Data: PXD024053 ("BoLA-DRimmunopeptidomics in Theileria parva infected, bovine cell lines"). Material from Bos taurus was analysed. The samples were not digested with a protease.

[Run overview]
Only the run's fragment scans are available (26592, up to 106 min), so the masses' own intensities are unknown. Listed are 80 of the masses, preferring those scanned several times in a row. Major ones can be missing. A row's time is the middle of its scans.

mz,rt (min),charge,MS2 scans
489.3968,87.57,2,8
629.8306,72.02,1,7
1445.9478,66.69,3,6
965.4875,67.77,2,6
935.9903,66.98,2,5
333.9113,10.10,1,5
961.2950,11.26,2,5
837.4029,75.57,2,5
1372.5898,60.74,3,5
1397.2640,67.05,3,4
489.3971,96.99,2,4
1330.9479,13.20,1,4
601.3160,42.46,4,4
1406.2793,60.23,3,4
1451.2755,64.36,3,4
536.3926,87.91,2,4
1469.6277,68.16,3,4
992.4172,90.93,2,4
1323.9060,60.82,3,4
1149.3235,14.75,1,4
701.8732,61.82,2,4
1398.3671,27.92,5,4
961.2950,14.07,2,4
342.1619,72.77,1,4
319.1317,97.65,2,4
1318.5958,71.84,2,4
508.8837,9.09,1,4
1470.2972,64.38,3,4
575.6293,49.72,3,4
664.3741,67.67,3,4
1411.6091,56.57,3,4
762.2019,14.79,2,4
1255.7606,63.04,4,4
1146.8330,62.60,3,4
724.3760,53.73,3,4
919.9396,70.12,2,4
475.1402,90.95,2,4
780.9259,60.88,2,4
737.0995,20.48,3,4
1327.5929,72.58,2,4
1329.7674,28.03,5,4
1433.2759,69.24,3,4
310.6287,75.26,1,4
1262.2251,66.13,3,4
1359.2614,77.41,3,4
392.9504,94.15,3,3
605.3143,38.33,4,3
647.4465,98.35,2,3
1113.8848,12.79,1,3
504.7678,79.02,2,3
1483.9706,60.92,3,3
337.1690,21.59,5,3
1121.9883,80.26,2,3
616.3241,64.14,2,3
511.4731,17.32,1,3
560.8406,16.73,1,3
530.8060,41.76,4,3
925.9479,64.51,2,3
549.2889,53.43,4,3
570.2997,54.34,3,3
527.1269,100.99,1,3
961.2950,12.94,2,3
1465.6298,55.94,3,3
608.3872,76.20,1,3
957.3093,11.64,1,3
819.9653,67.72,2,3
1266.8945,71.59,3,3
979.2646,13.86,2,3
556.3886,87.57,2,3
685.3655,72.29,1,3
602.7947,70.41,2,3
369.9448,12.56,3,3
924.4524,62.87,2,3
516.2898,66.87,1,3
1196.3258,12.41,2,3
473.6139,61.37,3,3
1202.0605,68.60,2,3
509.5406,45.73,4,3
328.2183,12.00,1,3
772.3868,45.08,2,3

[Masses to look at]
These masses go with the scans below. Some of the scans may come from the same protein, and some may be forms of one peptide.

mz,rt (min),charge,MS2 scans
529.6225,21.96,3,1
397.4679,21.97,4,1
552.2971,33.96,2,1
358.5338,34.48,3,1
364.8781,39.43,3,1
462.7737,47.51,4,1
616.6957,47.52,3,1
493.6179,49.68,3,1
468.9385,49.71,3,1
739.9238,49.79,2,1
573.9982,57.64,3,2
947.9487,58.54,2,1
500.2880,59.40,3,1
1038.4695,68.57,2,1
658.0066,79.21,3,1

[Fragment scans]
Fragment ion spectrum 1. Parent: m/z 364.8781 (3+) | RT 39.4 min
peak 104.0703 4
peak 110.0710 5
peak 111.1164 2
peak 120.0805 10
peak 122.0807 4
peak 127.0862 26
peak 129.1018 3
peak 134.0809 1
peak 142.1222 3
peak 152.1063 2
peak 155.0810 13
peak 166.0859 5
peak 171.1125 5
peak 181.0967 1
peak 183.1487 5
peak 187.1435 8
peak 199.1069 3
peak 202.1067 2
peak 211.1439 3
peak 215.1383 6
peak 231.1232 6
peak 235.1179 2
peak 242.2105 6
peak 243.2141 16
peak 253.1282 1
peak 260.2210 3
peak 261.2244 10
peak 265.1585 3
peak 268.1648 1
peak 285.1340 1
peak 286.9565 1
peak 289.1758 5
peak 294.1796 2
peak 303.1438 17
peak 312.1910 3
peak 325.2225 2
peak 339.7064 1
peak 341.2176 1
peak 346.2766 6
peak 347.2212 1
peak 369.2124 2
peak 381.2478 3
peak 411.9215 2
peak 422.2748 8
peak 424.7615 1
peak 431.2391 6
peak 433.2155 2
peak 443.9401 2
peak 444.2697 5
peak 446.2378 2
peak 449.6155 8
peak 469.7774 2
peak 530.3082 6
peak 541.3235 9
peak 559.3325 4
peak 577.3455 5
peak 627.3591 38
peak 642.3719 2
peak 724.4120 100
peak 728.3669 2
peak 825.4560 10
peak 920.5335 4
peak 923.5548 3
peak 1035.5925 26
Fragment annotation:
y1 +F 166.0859
y2 +H 303.1438
y3 +K 431.2391
y4 +V 530.3082
y5 +P 627.3591
y6 +P 724.4120
y7 +T 825.4560
y8++ +L 469.7774
y9 +P 1035.5925
b2 +GP 155.0810
b3 +L 268.1648
b4 +T 369.2124
y2-H2O 285.1340
y8-H2O 920.5335
a2 127.0862
a4 341.2176
int(TP-CO) 171.1125
int(TP-H2O) 181.0967
int(PL-CO) 183.1487
int(LT-CO) 187.1435
int(TP) 199.1069
int(PL) 211.1439
int(LT) 215.1383
int(PPV) 294.1796
int(PLT) 312.1910
int(PVK) 325.2225
int(PPVK) 422.2748
int(PPVKH) 559.3325
immonium H 110.0710
immonium F 120.0805
Likeliest peptide: GPLTPPVKHF
Estimated probability: 99%

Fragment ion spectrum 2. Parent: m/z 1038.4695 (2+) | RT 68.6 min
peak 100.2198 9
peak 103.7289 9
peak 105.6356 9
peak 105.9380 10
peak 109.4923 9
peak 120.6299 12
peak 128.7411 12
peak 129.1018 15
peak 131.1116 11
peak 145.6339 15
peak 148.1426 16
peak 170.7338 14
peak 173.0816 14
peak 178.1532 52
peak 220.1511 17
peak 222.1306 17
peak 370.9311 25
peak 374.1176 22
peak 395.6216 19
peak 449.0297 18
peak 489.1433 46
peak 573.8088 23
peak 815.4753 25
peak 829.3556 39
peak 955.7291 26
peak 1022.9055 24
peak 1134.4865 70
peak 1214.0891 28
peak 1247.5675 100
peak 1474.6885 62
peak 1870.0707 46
Fragment annotation:
y9 1134.4865
y10 +I 1247.5675
y12 +NI 1474.6885
b3 +DEE 374.1176
b4 +D 489.1433
b7 +INI 829.3556
Likeliest peptide: DEEDINIIDTEEDLERQ
Estimated probability: 90%

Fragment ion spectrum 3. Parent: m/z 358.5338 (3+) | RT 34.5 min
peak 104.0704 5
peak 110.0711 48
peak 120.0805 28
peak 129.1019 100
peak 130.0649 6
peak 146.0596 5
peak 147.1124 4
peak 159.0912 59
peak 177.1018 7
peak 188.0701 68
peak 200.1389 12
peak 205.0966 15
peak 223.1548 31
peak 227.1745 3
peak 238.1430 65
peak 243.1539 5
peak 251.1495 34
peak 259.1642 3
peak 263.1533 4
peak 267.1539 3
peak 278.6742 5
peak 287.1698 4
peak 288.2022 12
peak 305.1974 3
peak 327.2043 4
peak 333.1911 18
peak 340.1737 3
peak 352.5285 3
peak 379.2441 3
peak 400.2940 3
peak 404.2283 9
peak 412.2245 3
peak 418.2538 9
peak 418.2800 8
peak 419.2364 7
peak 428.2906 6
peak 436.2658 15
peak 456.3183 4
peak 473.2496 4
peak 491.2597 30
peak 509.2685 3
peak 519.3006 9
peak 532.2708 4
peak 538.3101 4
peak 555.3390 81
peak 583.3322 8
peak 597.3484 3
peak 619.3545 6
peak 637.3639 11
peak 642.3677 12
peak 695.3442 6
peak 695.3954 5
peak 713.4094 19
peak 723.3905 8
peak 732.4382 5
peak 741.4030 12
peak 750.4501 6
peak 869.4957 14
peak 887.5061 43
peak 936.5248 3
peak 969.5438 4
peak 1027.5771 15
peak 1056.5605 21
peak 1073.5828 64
Fragment annotation:
y1 +W 205.0966
y2 +K 333.1911
y3 +A 404.2283
y4 +S 491.2597
y6 +GF 695.3442
y7++ +K 412.2245
y8 +L 936.5248
b2 +HL 251.1495
b3 +K 379.2441
b4 +G 436.2658
b5 +F 583.3322
b7 +SA 741.4030
b8 +K 869.4957
y4-H2O 473.2496
b4-H2O 418.2538
b4-NH3 419.2364
b7-H2O 723.3905
a2 223.1548
a5 555.3390
a7 713.4094
prec-H2O+++ 352.5285
prec 1073.5828
int(SAK) 287.1698
immonium H 110.0711
immonium F 120.0805
immonium W 159.0912
Likeliest peptide: HLKGFSAKW
Estimated probability: 99%

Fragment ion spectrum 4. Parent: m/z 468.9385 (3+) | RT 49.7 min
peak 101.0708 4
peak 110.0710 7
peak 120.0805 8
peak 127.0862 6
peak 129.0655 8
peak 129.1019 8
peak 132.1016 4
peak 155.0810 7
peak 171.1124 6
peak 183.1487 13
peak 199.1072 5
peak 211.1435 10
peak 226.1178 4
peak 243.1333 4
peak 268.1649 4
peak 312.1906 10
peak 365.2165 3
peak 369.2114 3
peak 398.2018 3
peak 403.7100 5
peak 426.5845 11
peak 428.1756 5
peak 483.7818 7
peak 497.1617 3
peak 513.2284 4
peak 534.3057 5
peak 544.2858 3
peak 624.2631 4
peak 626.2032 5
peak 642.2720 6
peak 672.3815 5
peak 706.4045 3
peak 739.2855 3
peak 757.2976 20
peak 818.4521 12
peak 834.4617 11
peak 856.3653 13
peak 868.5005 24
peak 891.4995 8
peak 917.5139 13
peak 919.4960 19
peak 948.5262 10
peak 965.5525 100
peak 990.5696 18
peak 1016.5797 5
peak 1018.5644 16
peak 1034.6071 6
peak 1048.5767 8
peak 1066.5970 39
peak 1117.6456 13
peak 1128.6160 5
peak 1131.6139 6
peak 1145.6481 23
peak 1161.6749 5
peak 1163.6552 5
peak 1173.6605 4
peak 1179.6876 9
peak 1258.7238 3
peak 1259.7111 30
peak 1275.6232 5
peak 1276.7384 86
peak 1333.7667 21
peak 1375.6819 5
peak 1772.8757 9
Fragment annotation:
y1 +L 132.1016
y4 +HFQ 544.2858
y5 +K 672.3815
y7 +PV 868.5005
y8 +P 965.5525
y9 +T 1066.5970
y10 +L 1179.6876
y11 +P 1276.7384
y12 +G 1333.7667
b2 +AG 129.0655
b3 +P 226.1178
b11 1145.6481
y2-NH3 243.1333
y8-NH3 948.5262
y10-H2O 1161.6749
y11-H2O 1258.7238
y11-NH3 1259.7111
b11-NH3 1128.6160
a2 101.0708
a11 1117.6456
int(GP-CO) 127.0862
int(GP) 155.0810
int(TP-CO) 171.1124
int(PL-CO) 183.1487
int(TP) 199.1072
int(PL) 211.1435
int(GPL) 268.1649
int(PLT) 312.1906
int(GPLT) 369.2114
int(PPVKHF) 706.4045
immonium H 110.0710
immonium F 120.0805
Likeliest peptide: AGPLTPPVKHFQL
Estimated probability: 99%

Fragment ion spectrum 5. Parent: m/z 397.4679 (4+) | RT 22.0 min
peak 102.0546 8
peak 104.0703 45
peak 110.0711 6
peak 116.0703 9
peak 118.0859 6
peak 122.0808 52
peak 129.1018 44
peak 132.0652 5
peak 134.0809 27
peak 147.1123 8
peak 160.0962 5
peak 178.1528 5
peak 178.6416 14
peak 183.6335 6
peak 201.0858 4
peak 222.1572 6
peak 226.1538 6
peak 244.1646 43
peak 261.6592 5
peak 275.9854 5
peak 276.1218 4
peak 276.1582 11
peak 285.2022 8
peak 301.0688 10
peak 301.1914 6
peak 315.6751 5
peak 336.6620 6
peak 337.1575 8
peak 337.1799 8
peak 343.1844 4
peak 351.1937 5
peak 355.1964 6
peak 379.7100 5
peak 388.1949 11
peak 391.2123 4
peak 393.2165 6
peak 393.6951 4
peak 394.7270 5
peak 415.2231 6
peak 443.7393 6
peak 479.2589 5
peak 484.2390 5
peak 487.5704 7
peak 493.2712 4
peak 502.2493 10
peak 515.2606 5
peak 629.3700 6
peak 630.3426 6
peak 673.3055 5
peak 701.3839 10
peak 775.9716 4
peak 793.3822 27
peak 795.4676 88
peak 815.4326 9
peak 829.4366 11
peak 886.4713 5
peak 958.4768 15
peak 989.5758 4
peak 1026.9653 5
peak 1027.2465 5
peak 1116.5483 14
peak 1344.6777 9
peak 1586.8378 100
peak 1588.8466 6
Fragment annotation:
y1 +K 147.1123
y2 +P 244.1646
y4 +EE 502.2493
y5 +K 630.3426
y5++ 315.6751
y6 +A 701.3839
y6++ 351.1937
y8 +GA 829.4366
y8++ 415.2231
y9 +E 958.4768
y10++ +A 515.2606
y11 +S 1116.5483
b2 +RK 285.2022
b6 629.3700
b7++ +E 379.7100
b8 +G 815.4326
b9 +A 886.4713
b9++ 443.7393
b10++ +A 479.2589
y1-H2O 129.1018
y2-H2O 226.1538
y3-H2O 355.1964
y4-H2O 484.2390
b3-H2O++ 183.6335
prec 1586.8378
immonium E 102.0546
Likeliest peptide: RKVSSAEGAAKEEPK
Estimated probability: 99%

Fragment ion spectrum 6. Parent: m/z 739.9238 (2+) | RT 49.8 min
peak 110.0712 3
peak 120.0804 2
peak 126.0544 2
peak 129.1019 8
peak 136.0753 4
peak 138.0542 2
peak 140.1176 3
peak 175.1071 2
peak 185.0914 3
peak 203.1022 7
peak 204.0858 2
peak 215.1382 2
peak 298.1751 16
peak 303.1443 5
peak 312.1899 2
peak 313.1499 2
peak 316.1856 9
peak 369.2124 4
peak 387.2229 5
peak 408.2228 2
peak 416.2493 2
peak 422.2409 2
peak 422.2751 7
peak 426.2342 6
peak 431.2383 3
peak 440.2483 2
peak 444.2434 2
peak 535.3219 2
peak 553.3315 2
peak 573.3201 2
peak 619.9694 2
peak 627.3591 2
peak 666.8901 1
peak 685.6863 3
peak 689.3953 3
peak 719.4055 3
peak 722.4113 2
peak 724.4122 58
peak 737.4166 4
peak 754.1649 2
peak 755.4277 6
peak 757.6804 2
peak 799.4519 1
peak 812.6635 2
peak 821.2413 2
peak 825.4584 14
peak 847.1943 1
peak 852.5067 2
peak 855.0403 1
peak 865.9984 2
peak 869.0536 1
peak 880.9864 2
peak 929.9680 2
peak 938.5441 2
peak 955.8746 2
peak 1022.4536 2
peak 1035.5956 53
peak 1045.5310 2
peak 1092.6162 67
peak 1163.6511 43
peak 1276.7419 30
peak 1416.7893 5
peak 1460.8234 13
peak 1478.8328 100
Against scan 1, this peptide measures about 386.22 Da heavier. Recurring here: that scan's y2, y3, y5, y6, y7 and y9. Shifted by that mass: scan 1's b4 to 755.4277 (b8 here).
Fragment annotation:
y2 +HF 303.1443
y3 +K 431.2383
y5 +PV 627.3591
y6 +P 724.4122
y7 +T 825.4584
y8 +L 938.5441
y9 +P 1035.5956
y10 +G 1092.6162
y11 +A 1163.6511
y12 +L 1276.7419
y13++ +T 689.3953
b2 +TT 203.1022
b3 +L 316.1856
b4 +A 387.2229
b5 +G 444.2434
b8 +PLT 755.4277
y11-H2O++ 573.3201
b2-H2O 185.0914
b3-H2O 298.1751
b4-H2O 369.2124
b5-H2O 426.2342
b8-H2O 737.4166
a2 175.1071
a5 416.2493
prec 1478.8328
int(TL) 215.1382
int(PLT) 312.1899
int(PPVK) 422.2751
immonium H 110.0712
immonium F 120.0804
Likeliest peptide: TTLAGPLTPPVKHF
Estimated probability: 99%

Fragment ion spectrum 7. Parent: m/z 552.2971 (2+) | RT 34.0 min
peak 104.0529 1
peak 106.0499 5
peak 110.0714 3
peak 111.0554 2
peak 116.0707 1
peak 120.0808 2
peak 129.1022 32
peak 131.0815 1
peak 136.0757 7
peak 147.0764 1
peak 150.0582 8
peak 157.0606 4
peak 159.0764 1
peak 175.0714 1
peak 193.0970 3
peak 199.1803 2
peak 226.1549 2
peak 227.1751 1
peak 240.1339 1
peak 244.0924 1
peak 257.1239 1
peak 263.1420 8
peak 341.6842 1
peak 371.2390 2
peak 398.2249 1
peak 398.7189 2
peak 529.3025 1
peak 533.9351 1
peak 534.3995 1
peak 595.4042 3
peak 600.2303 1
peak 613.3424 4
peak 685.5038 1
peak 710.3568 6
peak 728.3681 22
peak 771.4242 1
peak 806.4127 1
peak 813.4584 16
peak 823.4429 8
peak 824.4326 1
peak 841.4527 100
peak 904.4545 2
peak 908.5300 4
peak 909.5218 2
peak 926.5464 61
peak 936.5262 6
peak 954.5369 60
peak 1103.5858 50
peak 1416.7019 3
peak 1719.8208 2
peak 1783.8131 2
Fragment annotation:
y1 +M 150.0582
y2 +I 263.1420
y7 904.4545
b5 613.3424
b6 +D 728.3681
b7 +L 841.4527
b8 +I 954.5369
b6-H2O 710.3568
b7-H2O 823.4429
b7-NH3 824.4326
b8-H2O 936.5262
a7 813.4584
a8 926.5464
prec 1103.5858
int(LI-CO) 199.1803
int(LI) 227.1751
immonium M 104.0529
Likeliest peptide: AKRQEDLIM
Estimated probability: 95%

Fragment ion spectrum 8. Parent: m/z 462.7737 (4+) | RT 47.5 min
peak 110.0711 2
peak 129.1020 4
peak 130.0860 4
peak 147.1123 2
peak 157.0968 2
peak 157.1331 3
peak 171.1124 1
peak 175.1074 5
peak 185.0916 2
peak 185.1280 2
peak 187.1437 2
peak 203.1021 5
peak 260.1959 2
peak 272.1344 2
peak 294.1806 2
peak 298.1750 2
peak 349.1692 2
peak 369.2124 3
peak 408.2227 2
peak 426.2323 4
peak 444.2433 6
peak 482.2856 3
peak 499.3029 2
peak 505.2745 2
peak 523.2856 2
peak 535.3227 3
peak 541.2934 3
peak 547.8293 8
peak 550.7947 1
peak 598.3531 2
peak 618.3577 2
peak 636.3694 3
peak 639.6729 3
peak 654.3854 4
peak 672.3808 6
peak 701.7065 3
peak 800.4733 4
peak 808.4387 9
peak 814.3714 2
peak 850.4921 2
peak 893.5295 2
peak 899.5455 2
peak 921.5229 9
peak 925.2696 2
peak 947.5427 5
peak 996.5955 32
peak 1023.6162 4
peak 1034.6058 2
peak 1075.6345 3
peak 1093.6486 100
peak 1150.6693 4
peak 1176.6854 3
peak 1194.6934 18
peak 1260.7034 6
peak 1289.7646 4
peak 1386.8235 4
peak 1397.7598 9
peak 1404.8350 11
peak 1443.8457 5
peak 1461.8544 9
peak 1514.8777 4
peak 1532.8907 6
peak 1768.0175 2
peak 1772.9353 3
Compared with scan 6, this peptide measures about 369.23 Da heavier. Shared peaks include scan 6's b2 and b5. Moved by the same mass: scan 6's y2 to 672.3808 (y5 here), y3 to 800.4733 (y6 here), y5 to 996.5955 (y8 here), y6 to 1093.6486 (y9 here), y7 to 1194.6934 (y10 here).
Fragment annotation:
y1 +K 147.1123
y2 +L 260.1959
y4 +FQ 535.3227
y5 +H 672.3808
y6 +K 800.4733
y7 +V 899.5455
y8 +P 996.5955
y9 +P 1093.6486
y10 +T 1194.6934
y12 +PL 1404.8350
y13 +G 1461.8544
y14 +A 1532.8907
b2 +TT 203.1021
b5 +LAG 444.2433
b6 +P 541.2934
b7 +L 654.3854
b12 1176.6854
y1-H2O 129.1020
y1-NH3 130.0860
y11-H2O 1289.7646
y12-H2O 1386.8235
y13-H2O 1443.8457
y14-H2O 1514.8777
b2-H2O 185.0916
b3-H2O 298.1750
b4-H2O 369.2124
b5-H2O 426.2323
b6-H2O 523.2856
b7-H2O 636.3694
a2 175.1074
int(LA-CO) 157.1331
int(LA) 185.1280
int(PPV) 294.1806
immonium H 110.0711
Likeliest peptide: TTLAGPLTPPVKHFQLK
Estimated probability: 99%

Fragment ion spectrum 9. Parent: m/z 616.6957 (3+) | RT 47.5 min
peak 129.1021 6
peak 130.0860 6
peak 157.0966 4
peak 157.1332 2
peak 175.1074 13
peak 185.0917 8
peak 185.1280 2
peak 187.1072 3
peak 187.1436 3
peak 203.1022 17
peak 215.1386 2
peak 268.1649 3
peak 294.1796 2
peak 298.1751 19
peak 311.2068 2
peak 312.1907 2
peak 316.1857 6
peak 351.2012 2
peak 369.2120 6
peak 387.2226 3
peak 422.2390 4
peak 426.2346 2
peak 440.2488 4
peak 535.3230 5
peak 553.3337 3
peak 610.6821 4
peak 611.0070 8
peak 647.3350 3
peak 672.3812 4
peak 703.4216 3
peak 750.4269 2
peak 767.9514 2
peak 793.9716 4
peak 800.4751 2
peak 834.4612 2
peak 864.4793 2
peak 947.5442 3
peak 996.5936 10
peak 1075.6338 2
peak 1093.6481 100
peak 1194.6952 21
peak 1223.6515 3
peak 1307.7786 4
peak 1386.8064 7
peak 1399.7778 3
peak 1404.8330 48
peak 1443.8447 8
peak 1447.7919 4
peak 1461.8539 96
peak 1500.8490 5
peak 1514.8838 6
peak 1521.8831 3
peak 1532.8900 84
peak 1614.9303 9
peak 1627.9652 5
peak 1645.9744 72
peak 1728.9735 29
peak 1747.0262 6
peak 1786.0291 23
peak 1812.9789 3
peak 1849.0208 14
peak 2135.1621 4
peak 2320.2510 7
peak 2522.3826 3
The same neutral mass as scan 8, in a different charge state and at about the same time. The peaks in common include scan 8's y5, y6, y8, y9, y10, y12, y13 and y14.
Fragment annotation:
y4 535.3230
y4++ 268.1649
y5 +H 672.3812
y6 +K 800.4751
y8 +PV 996.5936
y9 +P 1093.6481
y10 +T 1194.6952
y11 +L 1307.7786
y12 +P 1404.8330
y13 +G 1461.8539
y14 +A 1532.8900
y15 +L 1645.9744
y16 +T 1747.0262
b2 +TT 203.1022
b3 +L 316.1857
b4 +A 387.2226
y1-H2O 129.1021
y1-NH3 130.0860
y13-H2O 1443.8447
y14-H2O 1514.8838
y15-H2O 1627.9652
b2-H2O 185.0917
b3-H2O 298.1751
b4-H2O 369.2120
b5-H2O 426.2346
a2 175.1074
int(LA-CO) 157.1332
int(LA) 185.1280
int(TL-CO) 187.1436
int(TL) 215.1386
int(PPV) 294.1796
int(PLT) 312.1907
Likeliest peptide: TTLAGPLTPPVKHFQLK
Estimated probability: 99%

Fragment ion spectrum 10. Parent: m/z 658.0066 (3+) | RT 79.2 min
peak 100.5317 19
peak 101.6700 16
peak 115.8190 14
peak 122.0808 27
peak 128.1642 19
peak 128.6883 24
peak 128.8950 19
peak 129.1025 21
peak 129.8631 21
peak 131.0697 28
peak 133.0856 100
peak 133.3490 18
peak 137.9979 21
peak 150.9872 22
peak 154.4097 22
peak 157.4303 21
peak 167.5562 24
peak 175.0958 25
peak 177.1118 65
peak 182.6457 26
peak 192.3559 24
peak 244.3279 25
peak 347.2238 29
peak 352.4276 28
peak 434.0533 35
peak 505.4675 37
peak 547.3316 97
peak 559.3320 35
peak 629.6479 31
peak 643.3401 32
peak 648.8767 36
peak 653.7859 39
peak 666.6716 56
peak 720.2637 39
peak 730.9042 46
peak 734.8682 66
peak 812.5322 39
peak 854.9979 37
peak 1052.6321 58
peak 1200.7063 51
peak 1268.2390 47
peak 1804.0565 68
Fragment annotation: no assignments
Likeliest peptide: unidentified

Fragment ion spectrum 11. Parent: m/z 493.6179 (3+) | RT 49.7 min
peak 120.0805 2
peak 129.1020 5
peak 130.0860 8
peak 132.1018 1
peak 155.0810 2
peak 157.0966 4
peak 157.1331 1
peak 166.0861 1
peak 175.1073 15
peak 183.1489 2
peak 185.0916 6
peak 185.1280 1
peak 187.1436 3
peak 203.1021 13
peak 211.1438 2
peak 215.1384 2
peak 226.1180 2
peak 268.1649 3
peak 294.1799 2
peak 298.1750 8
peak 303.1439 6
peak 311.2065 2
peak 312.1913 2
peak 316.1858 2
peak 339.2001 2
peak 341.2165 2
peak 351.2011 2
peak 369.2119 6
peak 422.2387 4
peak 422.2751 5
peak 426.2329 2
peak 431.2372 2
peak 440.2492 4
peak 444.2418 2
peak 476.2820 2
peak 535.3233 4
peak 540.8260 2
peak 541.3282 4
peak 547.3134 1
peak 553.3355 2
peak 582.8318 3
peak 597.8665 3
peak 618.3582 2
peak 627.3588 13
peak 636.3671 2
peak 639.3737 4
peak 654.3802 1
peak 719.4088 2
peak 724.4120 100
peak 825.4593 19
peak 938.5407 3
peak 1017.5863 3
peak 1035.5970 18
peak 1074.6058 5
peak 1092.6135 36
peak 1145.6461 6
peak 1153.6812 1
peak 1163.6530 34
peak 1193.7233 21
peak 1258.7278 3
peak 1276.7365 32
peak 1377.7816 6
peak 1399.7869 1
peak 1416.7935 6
The same neutral mass as scan 6, at another charge and at about the same time. Recurring here: that scan's y5, y6, y7, y8, y9, y10, y11 and y12.
Fragment annotation:
y1 +F 166.0861
y2 +H 303.1439
y3 +K 431.2372
y5 +PV 627.3588
y6 +P 724.4120
y7 +T 825.4593
y8 +L 938.5407
y9 +P 1035.5970
y10 +G 1092.6135
y11 +A 1163.6530
y12 +L 1276.7365
y13 +T 1377.7816
b2 +TT 203.1021
b3 +L 316.1858
b5 +AG 444.2418
b7 +PL 654.3802
y9-H2O 1017.5863
y10-H2O 1074.6058
y11-H2O 1145.6461
y12-H2O 1258.7278
b2-H2O 185.0916
b3-H2O 298.1750
b4-H2O 369.2119
b5-H2O 426.2329
b7-H2O 636.3671
a2 175.1073
int(GP) 155.0810
int(LA-CO) 157.1331
int(PL-CO) 183.1489
int(LA) 185.1280
int(TL-CO) 187.1436
int(PL) 211.1438
int(TL) 215.1384
int(AGP) 226.1180
int(GPL) 268.1649
int(PPV) 294.1799
int(PLT) 312.1913
int(LAGP) 339.2001
int(PPVK) 422.2751
immonium F 120.0805
Likeliest peptide: TTLAGPLTPPVKHF
Estimated probability: 99%

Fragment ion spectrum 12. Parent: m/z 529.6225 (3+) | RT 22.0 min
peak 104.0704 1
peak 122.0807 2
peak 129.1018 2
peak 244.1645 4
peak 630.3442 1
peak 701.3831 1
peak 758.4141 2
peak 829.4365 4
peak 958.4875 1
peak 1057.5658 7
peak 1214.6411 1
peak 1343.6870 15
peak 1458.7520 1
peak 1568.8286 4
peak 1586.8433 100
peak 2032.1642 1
The same neutral mass as scan 5, at another charge and at about the same time. Recurring here: scan 5's y2, y5, y6, y8 and y9.
Fragment annotation:
y2 +PK 244.1645
y5 +KEE 630.3442
y6 +A 701.3831
y8 +GA 829.4365
y9 +E 958.4875
b7 758.4141
b12 1214.6411
b13 +E 1343.6870
y1-H2O 129.1018
prec 1586.8433
Likeliest peptide: RKVSSAEGAAKEEPK
Estimated probability: 90%

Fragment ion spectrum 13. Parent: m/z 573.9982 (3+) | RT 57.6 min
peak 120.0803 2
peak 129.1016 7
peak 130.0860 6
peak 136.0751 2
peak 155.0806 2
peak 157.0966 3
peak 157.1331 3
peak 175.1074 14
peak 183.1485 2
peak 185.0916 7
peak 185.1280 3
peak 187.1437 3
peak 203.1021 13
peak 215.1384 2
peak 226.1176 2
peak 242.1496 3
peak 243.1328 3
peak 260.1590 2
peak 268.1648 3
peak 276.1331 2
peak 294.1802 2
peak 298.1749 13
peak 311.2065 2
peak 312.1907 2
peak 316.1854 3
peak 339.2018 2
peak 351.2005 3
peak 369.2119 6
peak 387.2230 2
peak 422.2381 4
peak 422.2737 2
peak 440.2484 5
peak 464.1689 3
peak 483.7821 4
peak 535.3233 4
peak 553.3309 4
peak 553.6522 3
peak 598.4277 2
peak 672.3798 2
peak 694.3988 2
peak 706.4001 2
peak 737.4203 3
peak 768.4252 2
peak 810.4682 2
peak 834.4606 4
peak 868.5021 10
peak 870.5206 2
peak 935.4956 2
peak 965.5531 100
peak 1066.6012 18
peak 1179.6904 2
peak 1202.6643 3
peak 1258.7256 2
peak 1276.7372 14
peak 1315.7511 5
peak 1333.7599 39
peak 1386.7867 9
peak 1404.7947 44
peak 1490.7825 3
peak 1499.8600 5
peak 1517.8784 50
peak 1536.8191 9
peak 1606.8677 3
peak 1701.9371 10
Compared with scan 9, the neutral mass is about 128.09 Da lighter. Recurring here: that scan's b2, b3 and b4. Moved by the same mass: scan 9's y6 to 672.3798 (y5 here), y8 to 868.5021 (y7 here), y9 to 965.5531 (y8 here), y10 to 1066.6012 (y9 here), y11 to 1179.6904 (y10 here).
Fragment annotation:
y2 +QL 260.1590
y5 +KHF 672.3798
y7 +PV 868.5021
y8 +P 965.5531
y9 +T 1066.6012
y10 +L 1179.6904
y11 +P 1276.7372
y12 +G 1333.7599
y13 +A 1404.7947
y14 +L 1517.8784
b2 +TT 203.1021
b3 +L 316.1854
b4 +A 387.2230
y2-H2O 242.1496
y2-NH3 243.1328
y11-H2O 1258.7256
y12-H2O 1315.7511
y13-H2O 1386.7867
y14-H2O 1499.8600
b2-H2O 185.0916
b3-H2O 298.1749
b4-H2O 369.2119
b8-H2O 737.4203
a2 175.1074
int(GP) 155.0806
int(LA-CO) 157.1331
int(LA) 185.1280
int(TL-CO) 187.1437
int(TL) 215.1384
int(AGP) 226.1176
int(GPL) 268.1648
int(FQ) 276.1331
int(PPV) 294.1802
int(PLT) 312.1907
int(LAGP) 339.2018
int(PPVK) 422.2737
int(PPVKHF) 706.4001
immonium F 120.0803
Likeliest peptide: TTLAGPLTPPVKHFQL
Estimated probability: 98%

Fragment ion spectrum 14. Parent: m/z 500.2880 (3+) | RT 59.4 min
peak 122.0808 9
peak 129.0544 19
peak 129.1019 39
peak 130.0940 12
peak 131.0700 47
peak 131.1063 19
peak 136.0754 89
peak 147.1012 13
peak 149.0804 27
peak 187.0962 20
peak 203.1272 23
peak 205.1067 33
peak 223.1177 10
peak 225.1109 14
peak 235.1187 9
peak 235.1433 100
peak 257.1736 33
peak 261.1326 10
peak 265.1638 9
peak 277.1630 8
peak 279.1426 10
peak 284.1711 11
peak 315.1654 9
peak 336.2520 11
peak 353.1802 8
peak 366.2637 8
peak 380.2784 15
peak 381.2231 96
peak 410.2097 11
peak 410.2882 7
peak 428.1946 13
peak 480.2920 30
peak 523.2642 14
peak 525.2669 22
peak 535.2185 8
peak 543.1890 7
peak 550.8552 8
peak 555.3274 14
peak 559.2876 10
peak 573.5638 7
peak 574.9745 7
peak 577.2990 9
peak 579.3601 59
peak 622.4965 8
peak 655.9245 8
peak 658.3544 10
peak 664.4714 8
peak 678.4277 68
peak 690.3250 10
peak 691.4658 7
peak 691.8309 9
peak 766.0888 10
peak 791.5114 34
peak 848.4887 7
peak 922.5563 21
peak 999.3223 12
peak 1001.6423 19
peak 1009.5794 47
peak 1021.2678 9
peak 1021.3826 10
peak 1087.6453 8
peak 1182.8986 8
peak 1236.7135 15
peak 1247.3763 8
Fragment annotation:
y2 +HK 284.1711
y3 +P 381.2231
y4 +V 480.2920
y5 +V 579.3601
y6 +V 678.4277
y7 +L 791.5114
y8 +M 922.5563
y9 +S 1009.5794
y12 +GGI 1236.7135
b6 577.2990
y1-H2O 129.1019
b6-H2O 559.2876
b7-H2O 690.3250
a2 235.1433
int(PH) 235.1187
int(GGIS) 315.1654
immonium Y 136.0754
Likeliest peptide: YVGGISMLVVVPHK
Estimated probability: 99%

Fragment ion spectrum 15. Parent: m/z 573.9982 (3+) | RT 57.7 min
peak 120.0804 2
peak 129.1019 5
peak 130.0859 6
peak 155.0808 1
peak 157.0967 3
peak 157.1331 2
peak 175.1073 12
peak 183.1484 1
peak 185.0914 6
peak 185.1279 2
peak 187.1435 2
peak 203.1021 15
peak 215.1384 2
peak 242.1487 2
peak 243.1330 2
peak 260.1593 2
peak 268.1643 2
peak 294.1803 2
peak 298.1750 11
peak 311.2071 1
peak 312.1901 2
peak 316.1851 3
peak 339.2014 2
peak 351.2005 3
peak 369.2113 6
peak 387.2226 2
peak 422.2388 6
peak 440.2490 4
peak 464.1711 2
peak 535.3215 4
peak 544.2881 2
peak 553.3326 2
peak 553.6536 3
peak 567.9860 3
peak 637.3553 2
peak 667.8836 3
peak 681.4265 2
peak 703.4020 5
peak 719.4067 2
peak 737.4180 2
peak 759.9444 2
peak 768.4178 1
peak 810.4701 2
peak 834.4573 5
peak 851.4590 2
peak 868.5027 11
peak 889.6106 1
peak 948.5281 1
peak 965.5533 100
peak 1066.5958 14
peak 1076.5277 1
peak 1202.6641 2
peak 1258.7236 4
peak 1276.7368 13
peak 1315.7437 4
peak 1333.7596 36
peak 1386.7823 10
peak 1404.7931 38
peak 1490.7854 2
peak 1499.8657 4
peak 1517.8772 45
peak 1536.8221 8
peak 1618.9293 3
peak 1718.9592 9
The same precursor as scan 13 and at about the same time. Shared peaks include that scan's y2, y7, y8, y9, y11, y12, y13 and y14.
Fragment annotation:
y2 +QL 260.1593
y4 +HF 544.2881
y7 +PVK 868.5027
y8 +P 965.5533
y9 +T 1066.5958
y11 +PL 1276.7368
y12 +G 1333.7596
y13 +A 1404.7931
y14 +L 1517.8772
y15 +T 1618.9293
b2 +TT 203.1021
b3 +L 316.1851
b4 +A 387.2226
y2-H2O 242.1487
y2-NH3 243.1330
y8-NH3 948.5281
y11-H2O 1258.7236
y12-H2O 1315.7437
y13-H2O 1386.7823
y14-H2O 1499.8657
b2-H2O 185.0914
b3-H2O 298.1750
b4-H2O 369.2113
b8-H2O 737.4180
a2 175.1073
int(GP) 155.0808
int(LA-CO) 157.1331
int(LA) 185.1279
int(TL-CO) 187.1435
int(TL) 215.1384
int(GPL) 268.1643
int(PPV) 294.1803
int(PLT) 312.1901
int(LAGP) 339.2014
immonium F 120.0804
Likeliest peptide: TTLAGPLTPPVKHFQL
Estimated probability: 99%

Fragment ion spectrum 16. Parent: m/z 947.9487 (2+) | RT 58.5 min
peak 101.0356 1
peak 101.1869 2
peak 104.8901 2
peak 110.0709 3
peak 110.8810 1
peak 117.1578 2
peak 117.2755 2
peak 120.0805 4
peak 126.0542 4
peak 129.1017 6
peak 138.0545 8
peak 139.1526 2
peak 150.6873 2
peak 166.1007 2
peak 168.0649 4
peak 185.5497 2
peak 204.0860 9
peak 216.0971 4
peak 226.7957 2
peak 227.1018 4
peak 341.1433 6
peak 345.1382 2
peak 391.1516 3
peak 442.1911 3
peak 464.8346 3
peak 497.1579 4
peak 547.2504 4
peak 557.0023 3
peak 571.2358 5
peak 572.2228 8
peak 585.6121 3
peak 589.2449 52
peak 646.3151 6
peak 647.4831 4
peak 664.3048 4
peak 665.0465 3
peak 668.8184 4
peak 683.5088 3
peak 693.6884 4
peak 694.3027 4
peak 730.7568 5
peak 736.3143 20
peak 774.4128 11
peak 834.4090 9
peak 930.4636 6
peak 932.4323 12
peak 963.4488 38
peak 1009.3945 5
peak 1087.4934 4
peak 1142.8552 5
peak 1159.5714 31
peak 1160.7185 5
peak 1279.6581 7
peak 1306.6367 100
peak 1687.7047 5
Fragment annotation:
y5 589.2449
y6 +F 736.3143
y8 +PV 932.4323
b7 664.3048
b9 +GI 834.4090
b10 +E 963.4488
b12 +PV 1159.5714
b13 +F 1306.6367
y3-H2O 345.1382
y5-H2O 571.2358
y5-NH3 572.2228
int(NT) 216.0971
int(EP) 227.1018
int(PEN) 341.1433
int(PENT) 442.1911
immonium H 110.0709
immonium F 120.0805
Likeliest peptide: APSDHGVGIEPVFPENTE
Estimated probability: 90%

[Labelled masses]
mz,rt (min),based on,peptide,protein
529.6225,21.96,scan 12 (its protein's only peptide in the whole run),RKVSSAEGAAKEEPK,HMGN1 (rests on one peptide)
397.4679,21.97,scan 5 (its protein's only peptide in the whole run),RKVSSAEGAAKEEPK,HMGN1 (rests on one peptide)
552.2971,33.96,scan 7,AKRQEDLIM,TAF7
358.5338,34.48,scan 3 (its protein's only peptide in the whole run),HLKGFSAKW,FADS2B (rests on one peptide)
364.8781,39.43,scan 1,GPLTPPVKHF,NELFA
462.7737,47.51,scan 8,TTLAGPLTPPVKHFQLK,NELFA
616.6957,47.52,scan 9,TTLAGPLTPPVKHFQLK,NELFA
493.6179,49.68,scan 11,TTLAGPLTPPVKHF,NELFA
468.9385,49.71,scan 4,AGPLTPPVKHFQL,NELFA
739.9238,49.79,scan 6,TTLAGPLTPPVKHF,NELFA
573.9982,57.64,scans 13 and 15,TTLAGPLTPPVKHFQL,NELFA
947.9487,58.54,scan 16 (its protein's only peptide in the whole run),APSDHGVGIEPVFPENTE,TPP2 (rests on one peptide)
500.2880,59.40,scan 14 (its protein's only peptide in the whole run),YVGGISMLVVVPHK,SERPIND1 (rests on one peptide)
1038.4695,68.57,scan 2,DEEDINIIDTEEDLERQ,TAF7
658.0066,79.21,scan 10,unassigned,-

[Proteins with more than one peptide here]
- Scans 1, 4, 6, 8, 9, 11, 13 and 15: 5 peptides of Negative elongation factor complex member A (NELFA, A0AAA9T7L4). These scans cover residues 202-218 of its 585 residues.
- Scans 2 and 7: 2 peptides of Transcription initiation factor TFIID subunit 7 (TAF7, Q2HJG8). These scans cover residues 240-256 and 299-307 of its 349 residues.